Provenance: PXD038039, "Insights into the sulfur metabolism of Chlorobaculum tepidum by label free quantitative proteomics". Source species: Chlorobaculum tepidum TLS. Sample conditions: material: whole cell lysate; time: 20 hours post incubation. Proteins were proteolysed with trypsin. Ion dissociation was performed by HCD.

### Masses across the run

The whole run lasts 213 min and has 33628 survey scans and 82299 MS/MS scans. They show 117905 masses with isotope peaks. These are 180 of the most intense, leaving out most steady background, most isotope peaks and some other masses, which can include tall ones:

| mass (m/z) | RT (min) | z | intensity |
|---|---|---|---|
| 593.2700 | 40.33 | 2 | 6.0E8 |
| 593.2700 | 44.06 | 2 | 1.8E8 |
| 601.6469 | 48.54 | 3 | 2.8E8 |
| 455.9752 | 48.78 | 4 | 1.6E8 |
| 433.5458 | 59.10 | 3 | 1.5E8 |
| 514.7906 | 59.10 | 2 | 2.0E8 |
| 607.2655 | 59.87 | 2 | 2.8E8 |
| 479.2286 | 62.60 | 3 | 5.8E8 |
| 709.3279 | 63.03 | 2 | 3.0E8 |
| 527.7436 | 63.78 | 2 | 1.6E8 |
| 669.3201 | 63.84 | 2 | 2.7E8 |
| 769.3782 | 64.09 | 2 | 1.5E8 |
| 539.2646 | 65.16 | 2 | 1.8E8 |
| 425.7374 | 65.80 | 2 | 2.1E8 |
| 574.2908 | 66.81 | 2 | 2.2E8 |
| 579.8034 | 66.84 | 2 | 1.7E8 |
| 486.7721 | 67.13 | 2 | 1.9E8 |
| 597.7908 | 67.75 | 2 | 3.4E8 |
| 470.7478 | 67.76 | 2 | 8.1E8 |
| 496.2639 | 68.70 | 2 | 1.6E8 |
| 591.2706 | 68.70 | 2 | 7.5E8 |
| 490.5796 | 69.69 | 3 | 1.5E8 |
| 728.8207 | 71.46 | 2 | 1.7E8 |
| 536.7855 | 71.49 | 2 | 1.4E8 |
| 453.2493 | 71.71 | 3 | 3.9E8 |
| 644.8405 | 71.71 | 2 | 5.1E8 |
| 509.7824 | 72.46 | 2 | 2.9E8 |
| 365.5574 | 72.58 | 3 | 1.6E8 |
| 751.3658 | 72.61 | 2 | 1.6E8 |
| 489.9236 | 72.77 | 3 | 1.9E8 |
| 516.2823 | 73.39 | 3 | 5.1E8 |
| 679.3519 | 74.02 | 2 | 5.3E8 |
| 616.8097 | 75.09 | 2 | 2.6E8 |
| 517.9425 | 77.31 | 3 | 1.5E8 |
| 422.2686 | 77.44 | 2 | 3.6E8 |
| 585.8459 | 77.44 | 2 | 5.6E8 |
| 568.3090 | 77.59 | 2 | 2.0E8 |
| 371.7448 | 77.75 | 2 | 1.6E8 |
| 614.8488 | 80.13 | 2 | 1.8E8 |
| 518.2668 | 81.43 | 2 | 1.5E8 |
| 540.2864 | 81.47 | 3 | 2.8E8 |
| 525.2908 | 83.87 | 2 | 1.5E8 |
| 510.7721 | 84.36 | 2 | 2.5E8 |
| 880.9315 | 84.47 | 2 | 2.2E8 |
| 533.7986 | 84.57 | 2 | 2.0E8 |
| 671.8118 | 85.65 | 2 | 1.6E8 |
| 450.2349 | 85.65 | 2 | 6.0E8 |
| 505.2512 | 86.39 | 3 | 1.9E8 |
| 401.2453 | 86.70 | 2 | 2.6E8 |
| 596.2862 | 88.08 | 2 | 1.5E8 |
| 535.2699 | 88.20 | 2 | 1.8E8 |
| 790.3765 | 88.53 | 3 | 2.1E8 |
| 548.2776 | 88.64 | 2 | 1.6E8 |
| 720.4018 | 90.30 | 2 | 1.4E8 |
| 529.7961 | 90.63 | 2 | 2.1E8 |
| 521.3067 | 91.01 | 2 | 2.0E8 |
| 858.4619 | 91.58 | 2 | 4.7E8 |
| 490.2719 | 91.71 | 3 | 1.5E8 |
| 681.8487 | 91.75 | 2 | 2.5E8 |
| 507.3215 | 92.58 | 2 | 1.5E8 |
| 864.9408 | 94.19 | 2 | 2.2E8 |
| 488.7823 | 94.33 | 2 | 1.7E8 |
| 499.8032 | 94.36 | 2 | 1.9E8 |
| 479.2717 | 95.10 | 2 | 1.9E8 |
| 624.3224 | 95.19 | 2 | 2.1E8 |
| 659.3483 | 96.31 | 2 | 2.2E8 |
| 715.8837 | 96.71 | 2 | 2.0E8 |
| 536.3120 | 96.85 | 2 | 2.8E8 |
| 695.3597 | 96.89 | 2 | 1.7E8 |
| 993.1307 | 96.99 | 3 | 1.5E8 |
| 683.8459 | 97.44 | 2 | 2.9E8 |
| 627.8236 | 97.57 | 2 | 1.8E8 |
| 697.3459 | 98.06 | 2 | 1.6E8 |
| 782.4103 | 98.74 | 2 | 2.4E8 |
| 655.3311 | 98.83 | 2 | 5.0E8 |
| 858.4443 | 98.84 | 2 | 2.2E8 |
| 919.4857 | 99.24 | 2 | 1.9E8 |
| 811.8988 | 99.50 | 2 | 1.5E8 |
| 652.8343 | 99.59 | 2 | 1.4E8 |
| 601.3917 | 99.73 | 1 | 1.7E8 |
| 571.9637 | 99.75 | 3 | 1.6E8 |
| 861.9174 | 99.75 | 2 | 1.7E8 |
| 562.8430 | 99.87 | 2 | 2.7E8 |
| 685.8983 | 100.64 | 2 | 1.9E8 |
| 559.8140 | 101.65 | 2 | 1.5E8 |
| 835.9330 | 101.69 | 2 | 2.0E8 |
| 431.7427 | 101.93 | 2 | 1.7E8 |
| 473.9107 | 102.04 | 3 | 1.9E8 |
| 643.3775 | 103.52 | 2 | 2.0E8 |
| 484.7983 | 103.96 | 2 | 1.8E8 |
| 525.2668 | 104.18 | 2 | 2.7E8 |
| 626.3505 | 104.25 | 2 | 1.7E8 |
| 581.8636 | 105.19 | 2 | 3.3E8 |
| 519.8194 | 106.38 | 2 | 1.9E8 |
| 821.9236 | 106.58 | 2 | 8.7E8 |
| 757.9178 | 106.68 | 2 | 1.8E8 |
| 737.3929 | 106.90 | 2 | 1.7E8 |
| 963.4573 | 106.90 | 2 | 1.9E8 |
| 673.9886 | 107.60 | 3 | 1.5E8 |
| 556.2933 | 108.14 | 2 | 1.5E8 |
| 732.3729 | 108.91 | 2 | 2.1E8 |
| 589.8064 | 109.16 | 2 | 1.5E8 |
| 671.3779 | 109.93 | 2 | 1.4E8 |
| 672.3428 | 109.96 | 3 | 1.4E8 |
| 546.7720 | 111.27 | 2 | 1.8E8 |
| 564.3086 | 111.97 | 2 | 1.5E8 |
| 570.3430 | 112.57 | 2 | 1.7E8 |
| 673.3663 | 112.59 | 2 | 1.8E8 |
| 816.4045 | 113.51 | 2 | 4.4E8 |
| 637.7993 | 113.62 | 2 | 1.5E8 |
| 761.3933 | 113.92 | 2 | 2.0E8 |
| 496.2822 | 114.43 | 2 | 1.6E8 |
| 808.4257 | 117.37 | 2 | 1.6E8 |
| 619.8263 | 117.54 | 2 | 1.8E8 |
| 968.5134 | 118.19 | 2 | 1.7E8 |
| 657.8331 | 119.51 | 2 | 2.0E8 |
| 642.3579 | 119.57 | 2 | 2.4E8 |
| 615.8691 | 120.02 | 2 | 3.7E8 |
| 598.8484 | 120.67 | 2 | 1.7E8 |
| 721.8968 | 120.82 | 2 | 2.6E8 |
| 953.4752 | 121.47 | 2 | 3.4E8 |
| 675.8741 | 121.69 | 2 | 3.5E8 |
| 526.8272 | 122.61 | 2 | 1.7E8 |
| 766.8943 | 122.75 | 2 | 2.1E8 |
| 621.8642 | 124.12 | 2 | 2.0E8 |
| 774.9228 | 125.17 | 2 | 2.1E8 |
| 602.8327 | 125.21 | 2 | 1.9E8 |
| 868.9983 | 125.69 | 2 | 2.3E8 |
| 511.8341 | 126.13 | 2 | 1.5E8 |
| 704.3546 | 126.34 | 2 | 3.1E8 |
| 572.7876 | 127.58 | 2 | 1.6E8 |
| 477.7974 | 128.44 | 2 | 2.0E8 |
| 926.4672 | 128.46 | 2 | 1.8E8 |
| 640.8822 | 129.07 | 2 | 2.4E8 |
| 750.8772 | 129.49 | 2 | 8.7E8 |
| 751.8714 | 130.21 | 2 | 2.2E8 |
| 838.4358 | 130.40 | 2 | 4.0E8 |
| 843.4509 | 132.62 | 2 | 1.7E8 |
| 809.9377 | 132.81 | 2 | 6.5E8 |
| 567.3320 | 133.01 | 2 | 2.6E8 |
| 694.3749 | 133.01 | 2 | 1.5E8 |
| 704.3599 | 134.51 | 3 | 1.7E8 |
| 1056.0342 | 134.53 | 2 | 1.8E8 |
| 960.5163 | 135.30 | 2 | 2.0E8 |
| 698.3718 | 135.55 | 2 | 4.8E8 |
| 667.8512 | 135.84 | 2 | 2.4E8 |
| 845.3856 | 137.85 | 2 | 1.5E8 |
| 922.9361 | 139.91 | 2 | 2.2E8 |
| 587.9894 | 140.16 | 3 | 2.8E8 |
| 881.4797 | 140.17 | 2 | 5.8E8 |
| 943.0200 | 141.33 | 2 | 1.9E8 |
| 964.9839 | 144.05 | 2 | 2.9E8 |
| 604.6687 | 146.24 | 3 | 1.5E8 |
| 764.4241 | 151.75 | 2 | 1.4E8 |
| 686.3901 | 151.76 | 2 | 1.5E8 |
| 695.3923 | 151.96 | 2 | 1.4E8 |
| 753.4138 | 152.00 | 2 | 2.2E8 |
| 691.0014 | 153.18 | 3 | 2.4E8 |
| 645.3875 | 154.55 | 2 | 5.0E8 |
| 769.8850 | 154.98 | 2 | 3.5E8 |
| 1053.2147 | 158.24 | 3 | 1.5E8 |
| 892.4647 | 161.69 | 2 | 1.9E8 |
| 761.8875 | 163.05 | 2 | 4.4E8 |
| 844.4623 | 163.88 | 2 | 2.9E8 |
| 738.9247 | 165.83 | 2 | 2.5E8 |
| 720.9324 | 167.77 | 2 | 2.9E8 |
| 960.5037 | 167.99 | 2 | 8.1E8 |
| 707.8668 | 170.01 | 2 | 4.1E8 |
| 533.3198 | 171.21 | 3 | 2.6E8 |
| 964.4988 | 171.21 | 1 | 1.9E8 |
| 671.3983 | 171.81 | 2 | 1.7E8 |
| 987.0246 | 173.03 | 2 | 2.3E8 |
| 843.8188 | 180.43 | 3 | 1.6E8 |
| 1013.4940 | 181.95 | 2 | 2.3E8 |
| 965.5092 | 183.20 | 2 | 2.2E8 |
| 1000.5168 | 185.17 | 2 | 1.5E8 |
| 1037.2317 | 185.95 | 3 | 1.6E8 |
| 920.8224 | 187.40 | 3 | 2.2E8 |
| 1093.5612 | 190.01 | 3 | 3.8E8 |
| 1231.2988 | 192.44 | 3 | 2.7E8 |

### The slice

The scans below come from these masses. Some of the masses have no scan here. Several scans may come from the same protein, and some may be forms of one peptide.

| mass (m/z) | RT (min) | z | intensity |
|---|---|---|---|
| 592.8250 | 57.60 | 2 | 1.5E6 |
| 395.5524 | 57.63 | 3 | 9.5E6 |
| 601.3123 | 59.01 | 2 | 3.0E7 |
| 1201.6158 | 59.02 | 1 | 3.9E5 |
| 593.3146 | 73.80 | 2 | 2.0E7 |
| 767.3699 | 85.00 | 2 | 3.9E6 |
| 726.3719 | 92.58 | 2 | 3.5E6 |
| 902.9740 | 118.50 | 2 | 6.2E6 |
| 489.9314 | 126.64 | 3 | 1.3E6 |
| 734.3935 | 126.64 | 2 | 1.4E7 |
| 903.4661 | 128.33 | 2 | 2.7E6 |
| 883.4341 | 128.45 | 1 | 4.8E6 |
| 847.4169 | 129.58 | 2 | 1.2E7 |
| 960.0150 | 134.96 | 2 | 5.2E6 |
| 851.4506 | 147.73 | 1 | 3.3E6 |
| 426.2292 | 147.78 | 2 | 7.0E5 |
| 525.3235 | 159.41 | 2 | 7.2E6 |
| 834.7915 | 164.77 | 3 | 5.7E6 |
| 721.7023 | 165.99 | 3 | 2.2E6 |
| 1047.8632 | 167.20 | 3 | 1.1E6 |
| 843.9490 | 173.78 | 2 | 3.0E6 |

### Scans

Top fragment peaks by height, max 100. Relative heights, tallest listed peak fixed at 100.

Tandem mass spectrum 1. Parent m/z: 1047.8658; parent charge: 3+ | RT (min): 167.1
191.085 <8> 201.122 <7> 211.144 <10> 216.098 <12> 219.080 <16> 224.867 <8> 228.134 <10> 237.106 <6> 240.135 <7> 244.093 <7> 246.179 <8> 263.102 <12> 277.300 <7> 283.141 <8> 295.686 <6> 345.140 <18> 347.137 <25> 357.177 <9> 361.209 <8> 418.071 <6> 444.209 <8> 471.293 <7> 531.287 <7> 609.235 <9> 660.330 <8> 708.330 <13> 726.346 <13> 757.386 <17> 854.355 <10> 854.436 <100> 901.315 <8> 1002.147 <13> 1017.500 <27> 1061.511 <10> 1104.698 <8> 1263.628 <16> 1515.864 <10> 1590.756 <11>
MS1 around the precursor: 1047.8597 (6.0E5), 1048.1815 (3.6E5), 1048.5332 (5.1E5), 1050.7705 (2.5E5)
What each peak is: no ion series assigned
Candidate: unknown
Part of the spectrum fits: M[Oxidation]AQFDYLINRPLTVQAFVYPPEAGQQK [z=3] - b2 219.080, b3 347.137, y5 531.287, b5 609.235, y6 660.330, y7 757.386, y8 854.436, y9 1017.500

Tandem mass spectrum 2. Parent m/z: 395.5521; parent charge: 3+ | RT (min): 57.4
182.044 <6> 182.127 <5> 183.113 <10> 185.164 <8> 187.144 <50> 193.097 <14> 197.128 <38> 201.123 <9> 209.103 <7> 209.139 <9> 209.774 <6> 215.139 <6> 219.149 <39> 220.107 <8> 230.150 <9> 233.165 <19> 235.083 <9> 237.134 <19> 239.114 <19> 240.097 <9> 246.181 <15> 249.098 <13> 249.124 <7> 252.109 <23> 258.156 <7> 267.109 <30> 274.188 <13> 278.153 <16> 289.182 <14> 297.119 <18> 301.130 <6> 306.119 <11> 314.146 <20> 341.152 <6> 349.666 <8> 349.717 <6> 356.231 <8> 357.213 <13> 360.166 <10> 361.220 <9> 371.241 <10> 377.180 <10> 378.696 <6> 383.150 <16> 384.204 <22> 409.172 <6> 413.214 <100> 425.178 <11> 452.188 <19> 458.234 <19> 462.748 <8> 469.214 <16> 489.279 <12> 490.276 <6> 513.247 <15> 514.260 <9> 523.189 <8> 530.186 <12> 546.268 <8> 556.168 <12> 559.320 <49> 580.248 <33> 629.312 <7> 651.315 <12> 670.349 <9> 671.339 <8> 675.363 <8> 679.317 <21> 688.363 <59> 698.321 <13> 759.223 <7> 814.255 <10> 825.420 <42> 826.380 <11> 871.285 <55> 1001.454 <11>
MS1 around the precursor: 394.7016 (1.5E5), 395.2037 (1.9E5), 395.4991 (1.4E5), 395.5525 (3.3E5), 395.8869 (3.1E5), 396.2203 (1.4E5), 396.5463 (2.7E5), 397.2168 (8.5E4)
What each peak is:
y2: 246.181
y5: 559.320
y6: 688.363
y7: 825.420
y7 2+: 413.214
y8 2+: 462.748
y3-H2O: 356.231
y3-NH3: 357.213
y6-H2O: 670.349
y6-NH3: 671.339
a2: 233.165
internal GQQ: 314.146
internal FVH: 384.204
internal HEGQ: 452.188
internal FVHE: 513.247
Candidate: IFVHEGQQVK
How sure: 0.99

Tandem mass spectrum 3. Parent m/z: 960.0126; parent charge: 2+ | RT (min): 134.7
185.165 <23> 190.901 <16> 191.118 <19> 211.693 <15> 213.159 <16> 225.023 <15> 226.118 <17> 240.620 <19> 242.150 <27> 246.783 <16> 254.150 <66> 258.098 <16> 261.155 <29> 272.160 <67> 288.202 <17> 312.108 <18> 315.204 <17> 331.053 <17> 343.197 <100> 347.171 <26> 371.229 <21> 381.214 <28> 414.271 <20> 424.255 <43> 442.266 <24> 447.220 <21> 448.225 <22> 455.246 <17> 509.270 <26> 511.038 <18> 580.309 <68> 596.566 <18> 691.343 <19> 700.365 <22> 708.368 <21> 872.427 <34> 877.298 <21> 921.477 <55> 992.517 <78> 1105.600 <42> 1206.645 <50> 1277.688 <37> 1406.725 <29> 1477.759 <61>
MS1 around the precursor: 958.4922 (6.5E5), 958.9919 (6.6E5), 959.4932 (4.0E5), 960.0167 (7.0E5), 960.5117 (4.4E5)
What each peak is:
y3: 381.214
y4: 509.270
y5: 580.309
y6: 708.368
y8: 921.477
y9: 992.517
y10: 1105.600
y11: 1206.645
y12: 1277.688
y13: 1406.725
y14: 1477.759
b3: 272.160
b4: 343.197
b5: 442.266
y6-NH3: 691.343
b3-H2O: 254.150
b5-H2O: 424.255
a4: 315.204
a5: 414.271
internal AVA: 242.150
internal SIAV: 371.229
Candidate: ASIAVAEATLANVQAQYAK
How sure: 0.99

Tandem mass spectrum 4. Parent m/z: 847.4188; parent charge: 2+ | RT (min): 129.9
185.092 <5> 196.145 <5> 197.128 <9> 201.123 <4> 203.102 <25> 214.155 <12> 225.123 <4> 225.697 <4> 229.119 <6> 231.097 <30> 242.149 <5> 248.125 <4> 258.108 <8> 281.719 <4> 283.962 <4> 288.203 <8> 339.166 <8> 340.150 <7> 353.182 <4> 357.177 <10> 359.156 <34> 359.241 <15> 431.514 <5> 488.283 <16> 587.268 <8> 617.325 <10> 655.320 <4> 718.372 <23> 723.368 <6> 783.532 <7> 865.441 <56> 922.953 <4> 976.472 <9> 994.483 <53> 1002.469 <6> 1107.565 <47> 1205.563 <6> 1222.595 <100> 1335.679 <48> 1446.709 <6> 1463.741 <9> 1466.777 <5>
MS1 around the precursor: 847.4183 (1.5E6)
What each peak is:
y2: 288.203
y3: 359.241
y4: 488.283
y5: 617.325
y6: 718.372
y7: 865.441
y8: 994.483
y9: 1107.565
y10: 1222.595
y11: 1335.679
y12: 1463.741
b2: 231.097
b3: 359.156
b5: 587.268
y10-NH3: 1205.563
y12-NH3: 1446.709
y12-H2O 2+: 723.368
a2: 203.102
internal ID-CO: 201.123
internal QI-CO: 214.155
internal ID: 229.119
internal QI: 242.149
internal EQ: 258.108
internal QID: 357.177
Candidate: TEQIDLEFTEEAIR
How sure: 0.99

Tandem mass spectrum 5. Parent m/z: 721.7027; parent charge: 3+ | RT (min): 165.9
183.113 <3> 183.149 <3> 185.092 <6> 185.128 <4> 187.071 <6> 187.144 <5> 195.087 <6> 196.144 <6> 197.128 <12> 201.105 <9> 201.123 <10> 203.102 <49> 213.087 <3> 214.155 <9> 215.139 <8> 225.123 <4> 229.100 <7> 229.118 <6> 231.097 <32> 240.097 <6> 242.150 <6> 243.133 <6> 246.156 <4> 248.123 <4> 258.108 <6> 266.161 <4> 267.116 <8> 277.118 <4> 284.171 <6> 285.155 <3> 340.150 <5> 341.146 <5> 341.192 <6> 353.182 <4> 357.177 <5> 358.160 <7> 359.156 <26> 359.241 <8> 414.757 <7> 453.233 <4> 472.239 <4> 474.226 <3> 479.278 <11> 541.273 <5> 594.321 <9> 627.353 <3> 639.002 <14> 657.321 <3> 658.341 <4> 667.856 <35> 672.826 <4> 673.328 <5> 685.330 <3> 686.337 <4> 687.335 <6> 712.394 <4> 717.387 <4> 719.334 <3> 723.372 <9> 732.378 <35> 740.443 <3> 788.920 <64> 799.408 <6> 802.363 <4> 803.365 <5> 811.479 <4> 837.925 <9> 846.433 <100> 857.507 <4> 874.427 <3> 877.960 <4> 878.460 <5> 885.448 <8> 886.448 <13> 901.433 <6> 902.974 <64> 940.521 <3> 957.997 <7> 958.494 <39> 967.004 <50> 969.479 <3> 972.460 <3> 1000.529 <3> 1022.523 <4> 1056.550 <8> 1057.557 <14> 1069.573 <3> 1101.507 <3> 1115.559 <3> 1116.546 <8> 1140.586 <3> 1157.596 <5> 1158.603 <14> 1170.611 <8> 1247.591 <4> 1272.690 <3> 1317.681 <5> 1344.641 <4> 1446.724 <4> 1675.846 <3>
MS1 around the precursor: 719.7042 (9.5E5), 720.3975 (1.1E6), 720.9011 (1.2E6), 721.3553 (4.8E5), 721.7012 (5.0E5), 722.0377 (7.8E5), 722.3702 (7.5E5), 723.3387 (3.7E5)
What each peak is:
y2: 246.156
y3: 359.241
y7 2+: 414.757
y8 2+: 479.278
y10 2+: 594.321
y11 2+: 667.856
y12 2+: 732.378
y13 2+: 788.920
y14 2+: 846.433
y15 2+: 902.974
y16 2+: 967.004
b2: 231.097
b3: 359.156
b4: 472.239
y5-NH3: 627.353
y6-NH3: 740.443
y7-NH3: 811.479
y8-NH3: 940.521
y9-NH3: 1069.573
y10-NH3: 1170.611
y11-NH3: 1317.681
y12-NH3: 1446.724
y12-H2O 2+: 723.372
y14-NH3 2+: 837.925
y16-H2O 2+: 957.997
y16-NH3 2+: 958.494
y17-H2O 2+: 1022.523
b2-H2O: 213.087
b3-H2O: 341.146
a2: 203.102
internal AI: 185.128
internal ID-CO: 201.123
internal QI-CO: 214.155
internal LE-CO: 215.139
internal LE-H2O: 225.123
internal ID: 229.118
internal EQ-H2O: 240.097
internal QI: 242.150
internal LE: 243.133
internal EQ: 258.108
internal EF: 277.118
internal DLE-H2O: 340.150
internal QID: 357.177
internal DLE: 358.160
Candidate: TEQIDLEFTEEAIREIAR
How sure: 0.99

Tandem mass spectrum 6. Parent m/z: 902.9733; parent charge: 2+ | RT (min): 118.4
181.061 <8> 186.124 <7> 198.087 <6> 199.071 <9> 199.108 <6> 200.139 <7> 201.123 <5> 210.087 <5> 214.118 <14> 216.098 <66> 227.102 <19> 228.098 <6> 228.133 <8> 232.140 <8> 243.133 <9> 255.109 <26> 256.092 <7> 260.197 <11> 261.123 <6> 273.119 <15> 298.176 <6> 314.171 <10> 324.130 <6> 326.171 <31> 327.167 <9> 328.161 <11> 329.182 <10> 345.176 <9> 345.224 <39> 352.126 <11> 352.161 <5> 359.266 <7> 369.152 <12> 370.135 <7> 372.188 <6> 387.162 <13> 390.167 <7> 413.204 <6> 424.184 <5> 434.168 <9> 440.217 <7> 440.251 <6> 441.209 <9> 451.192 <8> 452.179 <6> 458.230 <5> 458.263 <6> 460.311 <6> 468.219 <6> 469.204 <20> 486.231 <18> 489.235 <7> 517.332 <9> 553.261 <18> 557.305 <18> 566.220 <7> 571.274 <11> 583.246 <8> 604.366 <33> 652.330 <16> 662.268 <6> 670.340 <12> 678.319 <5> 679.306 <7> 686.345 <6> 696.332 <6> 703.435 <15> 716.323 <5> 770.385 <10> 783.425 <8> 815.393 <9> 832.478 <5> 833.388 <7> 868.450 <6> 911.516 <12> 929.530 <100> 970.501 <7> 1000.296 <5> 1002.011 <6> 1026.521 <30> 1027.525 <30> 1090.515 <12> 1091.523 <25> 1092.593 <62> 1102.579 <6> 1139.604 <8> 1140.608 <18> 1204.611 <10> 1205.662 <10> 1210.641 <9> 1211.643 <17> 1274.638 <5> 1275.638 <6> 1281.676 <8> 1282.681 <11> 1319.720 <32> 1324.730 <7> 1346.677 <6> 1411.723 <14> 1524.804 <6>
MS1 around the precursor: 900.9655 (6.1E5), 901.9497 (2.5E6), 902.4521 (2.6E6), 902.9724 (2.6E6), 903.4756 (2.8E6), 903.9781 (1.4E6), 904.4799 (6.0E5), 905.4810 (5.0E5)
What each peak is:
y2: 260.197
y3: 359.266
y4: 460.311
y5: 517.332
y6: 604.366
y7: 703.435
y8: 832.478
y9: 929.530
y10: 1092.593
y12: 1319.720
b3: 273.119
b4: 387.162
b5: 486.231
y9-H2O: 911.516
b3-H2O: 255.109
b3-NH3: 256.092
b4-H2O: 369.152
b4-NH3: 370.135
b5-H2O: 468.219
b5-NH3: 469.204
b6-NH3: 583.246
b7-NH3: 696.332
internal PEV: 326.171
internal NVN: 328.161
internal VSGT: 345.176
internal GTNV: 372.188
internal YPE: 390.167
internal PEVS: 413.204
internal YPEV: 489.235
internal PEVSGT: 571.274
Candidate: NGTNVNIYPEVSGTVLK
How sure: 0.95
Probably mixed in: SQIEAALGTVM[Oxidation]EPDLGR [z=2] - b2 216.098, y2 232.140, b3 329.182, y3 345.224, y5 557.305, y6 686.345, y10 1090.515, y12 1274.638

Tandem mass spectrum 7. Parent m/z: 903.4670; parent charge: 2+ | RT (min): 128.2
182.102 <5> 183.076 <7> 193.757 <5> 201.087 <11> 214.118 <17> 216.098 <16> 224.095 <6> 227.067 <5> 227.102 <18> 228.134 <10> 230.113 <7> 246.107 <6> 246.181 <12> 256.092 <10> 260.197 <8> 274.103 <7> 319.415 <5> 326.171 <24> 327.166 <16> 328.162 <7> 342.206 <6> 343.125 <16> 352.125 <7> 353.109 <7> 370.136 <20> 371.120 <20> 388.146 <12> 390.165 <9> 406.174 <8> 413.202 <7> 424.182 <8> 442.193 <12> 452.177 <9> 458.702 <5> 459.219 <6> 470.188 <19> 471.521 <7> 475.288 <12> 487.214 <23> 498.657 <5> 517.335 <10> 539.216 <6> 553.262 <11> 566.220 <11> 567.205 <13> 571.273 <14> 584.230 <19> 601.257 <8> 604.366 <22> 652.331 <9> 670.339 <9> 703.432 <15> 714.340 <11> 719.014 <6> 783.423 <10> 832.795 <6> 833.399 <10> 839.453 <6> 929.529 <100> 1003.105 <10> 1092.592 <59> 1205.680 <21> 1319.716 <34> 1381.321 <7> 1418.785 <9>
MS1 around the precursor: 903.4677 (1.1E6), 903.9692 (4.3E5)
Against scan 6, this peptide measures about 0.99 Da heavier. Recurring here: scan 6's y2, y5, y6, y7, y9, y10 and y12. Moved by the same mass: scan 6's b3 to 274.103, b4 to 388.146, b5 to 487.214.
What each peak is:
y2: 260.197
y5: 517.335
y6: 604.366
y7: 703.432
y9: 929.529
y10: 1092.592
y11: 1205.680
y12: 1319.716
y13: 1418.785
b3: 274.103
b4: 388.146
b5: 487.214
b6: 601.257
b7: 714.340
b3-H2O: 256.092
b4-H2O: 370.136
b4-NH3: 371.120
b5-NH3: 470.188
b6-NH3: 584.230
a3: 246.107
a5: 459.219
internal NV: 214.118
internal TN: 216.098
internal PE: 227.102
internal NI: 228.134
internal PEV: 326.171
internal NVN: 328.162
internal YPE: 390.165
internal PEVS: 413.202
internal PEVSGT: 571.273
Candidate: N[Deamidated]GTNVNIYPEVSGTVLK
How sure: 0.90

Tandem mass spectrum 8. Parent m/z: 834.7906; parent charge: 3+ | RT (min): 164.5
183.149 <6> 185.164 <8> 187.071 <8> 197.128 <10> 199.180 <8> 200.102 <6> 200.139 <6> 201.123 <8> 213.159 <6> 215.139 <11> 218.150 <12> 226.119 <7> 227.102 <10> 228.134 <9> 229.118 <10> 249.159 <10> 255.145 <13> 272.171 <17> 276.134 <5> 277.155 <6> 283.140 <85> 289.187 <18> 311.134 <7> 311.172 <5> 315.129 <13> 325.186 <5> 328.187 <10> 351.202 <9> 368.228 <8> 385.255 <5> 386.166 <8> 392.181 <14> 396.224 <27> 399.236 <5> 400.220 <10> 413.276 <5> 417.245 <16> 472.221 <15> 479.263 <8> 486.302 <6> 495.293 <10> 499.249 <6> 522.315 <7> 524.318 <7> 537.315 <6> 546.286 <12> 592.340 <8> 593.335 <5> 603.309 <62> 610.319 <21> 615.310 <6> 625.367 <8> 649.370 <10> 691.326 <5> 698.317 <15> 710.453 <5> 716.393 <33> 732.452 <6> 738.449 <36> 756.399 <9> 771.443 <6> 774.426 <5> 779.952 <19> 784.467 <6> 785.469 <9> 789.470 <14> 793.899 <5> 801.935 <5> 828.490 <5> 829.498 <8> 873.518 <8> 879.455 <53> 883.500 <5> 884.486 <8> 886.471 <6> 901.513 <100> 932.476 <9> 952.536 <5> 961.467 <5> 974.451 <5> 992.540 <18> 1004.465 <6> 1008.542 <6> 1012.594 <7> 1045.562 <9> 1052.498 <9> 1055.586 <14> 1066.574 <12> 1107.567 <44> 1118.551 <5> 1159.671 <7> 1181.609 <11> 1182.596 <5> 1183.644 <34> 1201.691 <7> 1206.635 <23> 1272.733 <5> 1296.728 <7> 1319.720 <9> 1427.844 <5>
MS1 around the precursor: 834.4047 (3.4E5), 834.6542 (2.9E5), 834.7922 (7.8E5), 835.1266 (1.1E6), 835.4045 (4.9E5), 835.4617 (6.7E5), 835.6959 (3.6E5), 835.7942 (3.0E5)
What each peak is:
y2: 218.150
y3: 289.187
y4: 417.245
y5: 546.286
y6: 603.309
y7: 716.393
y8: 879.455
y9: 992.540
y10: 1107.567
y11: 1206.635
y12: 1319.720
b5: 524.318
b6: 625.367
b7: 738.449
b8: 901.513
b10: 1055.586
b11: 1183.644
b12: 1296.728
y2-H2O: 200.139
y2-NH3: 201.123
y4-H2O: 399.236
y4-NH3: 400.220
b8-H2O: 883.500
b8-NH3: 884.486
a7: 710.453
a8: 873.518
internal LV-CO: 185.164
internal GE: 187.071
internal LT-H2O: 197.128
internal QA: 200.102
internal LV: 213.159
internal LT: 215.139
internal NL: 228.134
internal DI: 229.118
internal LY-CO: 249.159
internal LY: 277.155
internal PAN: 283.140
internal GEQ: 315.129
internal LVD: 328.187
internal GEQA: 386.166
internal DIY: 392.181
internal PANL: 396.224
internal PGQLV: 495.293
internal PGQLVD: 610.319
Candidate: KPANLTLYPGQLVDIYIGEQAAK
How sure: 0.99
Probably mixed in: M[Oxidation]PAGVPEFQIFPSMSDYNKDNYGPIHIPR [z=4] - y2 272.171, y3 385.255, b5 472.221, y4 522.315, b7 698.317, y6 732.452, y7 789.470, y8 952.536, y9 1066.574, y10 1181.609

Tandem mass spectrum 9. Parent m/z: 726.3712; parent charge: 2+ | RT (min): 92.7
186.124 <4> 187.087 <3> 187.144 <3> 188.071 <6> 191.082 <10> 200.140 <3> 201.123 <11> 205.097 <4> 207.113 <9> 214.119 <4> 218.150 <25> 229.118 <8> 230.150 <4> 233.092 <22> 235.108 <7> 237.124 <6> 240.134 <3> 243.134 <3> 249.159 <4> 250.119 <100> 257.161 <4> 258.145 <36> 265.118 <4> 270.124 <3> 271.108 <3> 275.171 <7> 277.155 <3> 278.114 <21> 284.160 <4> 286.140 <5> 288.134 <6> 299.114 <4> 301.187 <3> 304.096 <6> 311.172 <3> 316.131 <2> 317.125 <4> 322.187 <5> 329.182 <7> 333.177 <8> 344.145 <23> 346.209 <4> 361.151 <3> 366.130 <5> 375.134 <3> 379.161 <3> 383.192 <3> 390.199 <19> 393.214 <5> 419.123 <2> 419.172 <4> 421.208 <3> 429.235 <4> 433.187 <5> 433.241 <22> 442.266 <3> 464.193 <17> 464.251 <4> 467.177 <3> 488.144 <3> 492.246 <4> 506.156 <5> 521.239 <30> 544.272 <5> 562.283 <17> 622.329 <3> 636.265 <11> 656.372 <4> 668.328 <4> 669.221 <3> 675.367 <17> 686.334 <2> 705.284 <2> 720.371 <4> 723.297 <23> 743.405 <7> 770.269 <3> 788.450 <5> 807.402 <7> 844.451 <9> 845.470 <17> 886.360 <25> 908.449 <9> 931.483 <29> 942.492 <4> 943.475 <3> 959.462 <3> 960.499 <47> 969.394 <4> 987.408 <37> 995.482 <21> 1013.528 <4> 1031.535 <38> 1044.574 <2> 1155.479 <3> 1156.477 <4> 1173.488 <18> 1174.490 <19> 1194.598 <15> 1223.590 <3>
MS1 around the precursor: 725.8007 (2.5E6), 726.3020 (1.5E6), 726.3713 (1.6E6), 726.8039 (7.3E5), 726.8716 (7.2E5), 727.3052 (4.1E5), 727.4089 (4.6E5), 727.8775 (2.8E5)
What each peak is:
y2: 275.171
y3: 346.209
y4: 433.241
y5: 562.283
y6: 675.367
y7: 788.450
y8: 845.470
y9: 960.499
y10: 1031.535
y11: 1194.598
b3: 258.145
b4: 421.208
b5: 492.246
y2-H2O: 257.161
y3-NH3: 329.182
y5-H2O: 544.272
y9-H2O: 942.492
y9-NH3: 943.475
y10-H2O: 1013.528
b3-H2O: 240.134
a3: 230.150
a4: 393.214
a5: 464.251
internal N[Deamidated]GI: 286.140
Candidate: SGIYAN[Deamidated]GIIESAQK
How sure: 0.99

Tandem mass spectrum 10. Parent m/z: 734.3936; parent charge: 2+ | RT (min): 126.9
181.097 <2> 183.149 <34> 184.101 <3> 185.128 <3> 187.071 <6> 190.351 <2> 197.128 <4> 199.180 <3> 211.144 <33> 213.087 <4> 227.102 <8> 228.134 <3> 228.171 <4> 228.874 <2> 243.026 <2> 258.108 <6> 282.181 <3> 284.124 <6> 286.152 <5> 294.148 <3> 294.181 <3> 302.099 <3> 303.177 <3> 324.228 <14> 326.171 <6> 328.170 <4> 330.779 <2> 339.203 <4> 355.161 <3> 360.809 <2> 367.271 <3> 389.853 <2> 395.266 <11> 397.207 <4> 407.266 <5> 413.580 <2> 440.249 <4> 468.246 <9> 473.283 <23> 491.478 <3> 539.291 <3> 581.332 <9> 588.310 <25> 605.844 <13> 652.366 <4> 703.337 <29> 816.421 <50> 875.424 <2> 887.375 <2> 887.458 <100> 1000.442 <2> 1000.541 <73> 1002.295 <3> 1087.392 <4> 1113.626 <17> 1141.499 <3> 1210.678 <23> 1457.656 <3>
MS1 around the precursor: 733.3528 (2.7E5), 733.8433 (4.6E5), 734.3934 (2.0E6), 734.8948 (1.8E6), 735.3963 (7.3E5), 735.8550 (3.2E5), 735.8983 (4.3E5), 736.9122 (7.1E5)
What each peak is:
y2: 303.177
y4: 473.283
y5: 588.310
y6: 703.337
y7: 816.421
y8: 887.458
y9: 1000.541
y10: 1113.626
y11: 1210.678
y11 2+: 605.844
b3: 258.108
b4: 355.161
b5: 468.246
b6: 581.332
b7: 652.366
y2-NH3: 286.152
a5: 440.249
internal PL-CO: 183.149
internal LA: 185.128
internal GE: 187.071
internal PL: 211.144
internal EP: 227.102
internal VQ: 228.134
internal GEP: 284.124
internal DDA: 302.099
internal PLL: 324.228
internal PLLA: 395.266
internal GEPL: 397.207
Candidate: AGEPLLALDDAVQR
How sure: 0.99

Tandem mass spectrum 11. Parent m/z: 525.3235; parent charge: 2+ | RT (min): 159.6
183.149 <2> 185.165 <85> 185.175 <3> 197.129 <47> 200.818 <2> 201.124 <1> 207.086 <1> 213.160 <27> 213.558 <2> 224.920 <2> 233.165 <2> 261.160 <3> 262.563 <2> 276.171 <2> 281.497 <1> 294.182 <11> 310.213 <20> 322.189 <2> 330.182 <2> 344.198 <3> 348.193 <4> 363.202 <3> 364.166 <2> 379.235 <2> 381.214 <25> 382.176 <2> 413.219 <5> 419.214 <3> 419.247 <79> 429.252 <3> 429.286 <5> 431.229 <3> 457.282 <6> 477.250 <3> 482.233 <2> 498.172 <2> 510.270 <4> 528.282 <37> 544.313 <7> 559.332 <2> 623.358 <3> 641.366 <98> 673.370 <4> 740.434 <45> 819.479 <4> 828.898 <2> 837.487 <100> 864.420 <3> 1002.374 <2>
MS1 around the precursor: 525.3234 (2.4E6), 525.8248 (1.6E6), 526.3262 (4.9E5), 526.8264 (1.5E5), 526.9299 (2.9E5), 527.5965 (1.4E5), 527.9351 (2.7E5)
What each peak is:
y2: 294.182
y3: 381.214
y4: 528.282
y5: 641.366
y6: 740.434
y7: 837.487
y7 2+: 419.247
b2: 213.160
b3: 310.213
y2-H2O: 276.171
y3-H2O: 363.202
y4-H2O: 510.270
y5-H2O: 623.358
y7-H2O: 819.479
a2: 185.165
internal PV: 197.129
internal IF-CO: 233.165
internal IF: 261.160
internal IFS-H2O: 330.182
internal IFS: 348.193
internal FSF-H2O: 364.166
internal FSF: 382.176
internal PVIF: 457.282
internal PVIFS: 544.313
Candidate: VLPVIFSFK
How sure: 0.99

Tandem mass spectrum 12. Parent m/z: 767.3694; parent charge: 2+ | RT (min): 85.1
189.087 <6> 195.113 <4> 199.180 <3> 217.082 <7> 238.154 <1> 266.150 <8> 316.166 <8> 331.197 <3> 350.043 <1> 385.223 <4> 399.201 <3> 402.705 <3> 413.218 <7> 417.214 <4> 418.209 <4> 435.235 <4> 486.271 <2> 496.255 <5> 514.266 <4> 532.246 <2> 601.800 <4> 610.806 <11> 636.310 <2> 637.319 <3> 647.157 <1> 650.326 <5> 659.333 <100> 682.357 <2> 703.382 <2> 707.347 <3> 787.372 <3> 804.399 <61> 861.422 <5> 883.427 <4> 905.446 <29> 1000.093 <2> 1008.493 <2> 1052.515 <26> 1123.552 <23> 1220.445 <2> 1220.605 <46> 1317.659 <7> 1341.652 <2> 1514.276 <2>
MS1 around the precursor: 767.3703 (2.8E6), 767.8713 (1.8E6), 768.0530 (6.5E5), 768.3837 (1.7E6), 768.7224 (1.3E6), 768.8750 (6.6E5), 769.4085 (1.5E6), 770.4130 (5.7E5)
What each peak is:
y3: 435.235
y5: 636.310
y6: 707.347
y7: 804.399
y7 2+: 402.705
y8: 905.446
y9: 1052.515
y10: 1123.552
y11: 1220.605
y11 2+: 610.806
y12: 1317.659
y12 2+: 659.333
b2: 217.082
y3-NH3: 418.209
y4-NH3: 532.246
y7-NH3: 787.372
y11-H2O 2+: 601.800
y12-H2O 2+: 650.326
a2: 189.087
internal PP: 195.113
internal PPA: 266.150
internal PAF: 316.166
internal PPAF: 413.218
internal PAFT: 417.214
internal PPAFT: 514.266
Candidate: SEPPAFTPASNPYR
How sure: 0.99

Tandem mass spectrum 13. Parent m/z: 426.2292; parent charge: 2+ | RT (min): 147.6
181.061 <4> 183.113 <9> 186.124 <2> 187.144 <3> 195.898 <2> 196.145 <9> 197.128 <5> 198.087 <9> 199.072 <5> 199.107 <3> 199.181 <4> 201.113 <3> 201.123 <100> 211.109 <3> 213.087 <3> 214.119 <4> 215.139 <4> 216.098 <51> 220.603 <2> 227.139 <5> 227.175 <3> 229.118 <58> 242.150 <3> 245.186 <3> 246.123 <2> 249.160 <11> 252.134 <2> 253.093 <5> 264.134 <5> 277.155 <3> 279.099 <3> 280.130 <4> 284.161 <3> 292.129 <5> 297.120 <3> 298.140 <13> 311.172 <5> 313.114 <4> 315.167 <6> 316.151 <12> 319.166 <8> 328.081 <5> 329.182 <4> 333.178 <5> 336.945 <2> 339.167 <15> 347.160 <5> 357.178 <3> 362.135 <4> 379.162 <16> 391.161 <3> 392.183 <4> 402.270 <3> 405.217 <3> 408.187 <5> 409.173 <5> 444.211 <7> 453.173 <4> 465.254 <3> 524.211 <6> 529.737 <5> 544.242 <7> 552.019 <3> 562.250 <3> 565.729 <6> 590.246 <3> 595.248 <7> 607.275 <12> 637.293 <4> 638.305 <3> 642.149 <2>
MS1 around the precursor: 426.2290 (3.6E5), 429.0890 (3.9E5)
What each peak is:
y2: 245.186
b2: 229.118
b3: 316.151
b4: 444.211
b5: 607.275
y2-H2O: 227.175
b2-H2O: 211.109
b3-H2O: 298.140
b5-NH3: 590.246
a2: 201.123
internal LSQ-H2O: 311.172
internal LSQ: 329.182
internal SQY: 379.162
internal QYI: 405.217
Candidate: DLSQYIL
How sure: 0.85
Other contenders: anything else, 0.15

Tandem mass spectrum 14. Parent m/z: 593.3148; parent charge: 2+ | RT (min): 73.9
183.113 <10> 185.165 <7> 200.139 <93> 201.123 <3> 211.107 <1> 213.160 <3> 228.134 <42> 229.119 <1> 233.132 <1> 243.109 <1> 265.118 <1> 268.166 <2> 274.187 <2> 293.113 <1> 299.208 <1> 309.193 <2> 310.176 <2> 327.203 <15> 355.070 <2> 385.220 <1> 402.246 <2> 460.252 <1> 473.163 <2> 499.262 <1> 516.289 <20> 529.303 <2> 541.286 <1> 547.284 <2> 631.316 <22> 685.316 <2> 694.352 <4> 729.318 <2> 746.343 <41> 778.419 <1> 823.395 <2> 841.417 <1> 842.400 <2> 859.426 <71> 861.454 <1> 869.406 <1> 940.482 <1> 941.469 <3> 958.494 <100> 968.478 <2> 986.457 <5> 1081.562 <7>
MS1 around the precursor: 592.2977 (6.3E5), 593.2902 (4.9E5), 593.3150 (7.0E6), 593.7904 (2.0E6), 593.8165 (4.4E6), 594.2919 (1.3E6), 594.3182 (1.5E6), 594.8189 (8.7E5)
What each peak is:
y2: 274.187
y3: 402.246
y4: 516.289
y5: 631.316
y6: 746.343
y7: 859.426
y8: 958.494
b2: 228.134
b3: 327.203
y3-NH3: 385.220
y4-NH3: 499.262
y6-NH3: 729.318
y7-H2O: 841.417
y7-NH3: 842.400
y8-H2O: 940.482
y8-NH3: 941.469
b2-NH3: 211.107
b3-H2O: 309.193
b3-NH3: 310.176
a2: 200.139
a3: 299.208
internal IV-CO: 185.165
internal IV: 213.160
internal ID: 229.119
internal NQ: 243.109
internal DDNQ: 473.163
Candidate: NIVIDDNQVR
How sure: 0.99
Probably mixed in: SIYEFSNQAK [z=2] - b2 201.123, y4 460.252, y5 547.284, y6 694.352, y7 823.395, y8 986.457

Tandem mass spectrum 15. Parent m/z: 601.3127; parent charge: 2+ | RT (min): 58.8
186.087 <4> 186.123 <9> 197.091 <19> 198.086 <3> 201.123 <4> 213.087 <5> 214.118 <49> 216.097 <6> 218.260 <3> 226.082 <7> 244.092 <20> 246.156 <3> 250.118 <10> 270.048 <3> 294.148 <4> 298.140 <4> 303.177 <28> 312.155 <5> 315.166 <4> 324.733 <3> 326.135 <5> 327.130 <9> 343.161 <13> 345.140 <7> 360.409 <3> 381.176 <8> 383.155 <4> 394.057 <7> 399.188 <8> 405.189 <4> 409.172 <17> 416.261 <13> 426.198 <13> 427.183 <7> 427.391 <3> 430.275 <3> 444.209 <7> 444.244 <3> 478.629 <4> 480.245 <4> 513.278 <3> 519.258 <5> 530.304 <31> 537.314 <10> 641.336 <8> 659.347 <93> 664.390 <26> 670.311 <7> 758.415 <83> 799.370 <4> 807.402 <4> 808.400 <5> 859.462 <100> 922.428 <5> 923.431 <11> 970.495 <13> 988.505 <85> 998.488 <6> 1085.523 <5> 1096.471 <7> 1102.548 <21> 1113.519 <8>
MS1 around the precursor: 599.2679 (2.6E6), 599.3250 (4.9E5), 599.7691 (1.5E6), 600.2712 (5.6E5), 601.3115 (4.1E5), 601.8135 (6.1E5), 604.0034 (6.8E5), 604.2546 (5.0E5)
What each peak is:
y2: 246.156
y3: 303.177
y4: 416.261
y5: 530.304
y6: 659.347
y7: 758.415
y8: 859.462
y9: 988.505
y10: 1102.548
b2: 214.118
b3: 343.161
b4: 444.209
y5-NH3: 513.278
y6-H2O: 641.336
y9-H2O: 970.495
y10-NH3: 1085.523
b2-NH3: 197.091
b3-NH3: 326.135
b4-H2O: 426.198
b4-NH3: 427.183
a2: 186.123
a3: 315.166
internal TV: 201.123
internal NE-CO: 216.097
internal NE-H2O: 226.082
internal NE: 244.092
internal NET-H2O: 327.130
internal NET: 345.140
Candidate: VNETVENIGAR
How sure: 0.99

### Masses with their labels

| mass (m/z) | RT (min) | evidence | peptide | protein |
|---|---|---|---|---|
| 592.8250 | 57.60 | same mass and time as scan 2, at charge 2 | IFVHEGQQVK | ABC-type export system, membrane fusion protein (Q8KEX9) |
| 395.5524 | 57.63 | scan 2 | IFVHEGQQVK | ABC-type export system, membrane fusion protein (Q8KEX9) |
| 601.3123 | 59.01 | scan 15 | VNETVENIGAR | hslU |
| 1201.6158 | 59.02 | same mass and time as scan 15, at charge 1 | VNETVENIGAR | hslU |
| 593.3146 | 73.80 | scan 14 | NIVIDDNQVR | hslU |
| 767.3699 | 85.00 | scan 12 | SEPPAFTPASNPYR | ABC-type export system, membrane fusion protein (Q8KEX9) |
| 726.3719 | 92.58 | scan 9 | SGIYAN[Deamidated]GIIESAQK | ABC-type export system, membrane fusion protein (Q8KEX9) |
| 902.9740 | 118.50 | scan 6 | NGTNVNIYPEVSGTVLK | ABC-type export system, membrane fusion protein (Q8KEX9) |
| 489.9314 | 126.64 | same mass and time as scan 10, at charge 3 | AGEPLLALDDAVQR | ABC-type export system, membrane fusion protein (Q8KEX9) |
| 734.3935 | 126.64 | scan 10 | AGEPLLALDDAVQR | ABC-type export system, membrane fusion protein (Q8KEX9) |
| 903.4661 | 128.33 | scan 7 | N[Deamidated]GTNVNIYPEVSGTVLK | ABC-type export system, membrane fusion protein (Q8KEX9) |
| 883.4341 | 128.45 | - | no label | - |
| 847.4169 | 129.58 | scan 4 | TEQIDLEFTEEAIR | hslU |
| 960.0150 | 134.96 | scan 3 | ASIAVAEATLANVQAQYAK | ABC-type export system, membrane fusion protein (Q8KEX9) |
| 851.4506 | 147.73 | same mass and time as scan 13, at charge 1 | DLSQYIL | hslU |
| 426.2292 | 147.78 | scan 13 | DLSQYIL | hslU |
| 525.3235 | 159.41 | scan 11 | VLPVIFSFK | ABC-type export system, membrane fusion protein (Q8KEX9) |
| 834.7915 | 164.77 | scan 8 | KPANLTLYPGQLVDIYIGEQAAK | ABC-type export system, membrane fusion protein (Q8KEX9) |
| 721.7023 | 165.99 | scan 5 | TEQIDLEFTEEAIREIAR | hslU |
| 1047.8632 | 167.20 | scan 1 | no label | - |
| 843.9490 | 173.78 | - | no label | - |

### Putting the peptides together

- Scans 2, 3, 6, 7, 8, 9, 10, 11 and 12: 8 peptides of ABC-type export system, membrane fusion protein (CT0553, Q8KEX9). These scans cover residues 30-98, 106-124 and 281-312 of its 314 residues.
- Scans 4, 5, 13, 14 and 15: 5 peptides of ATP-dependent protease ATPase subunit HslU (hslU, Q8KD63). These scans cover residues 404-421, 426-436, 465-474 and 485-491 of its 491 residues.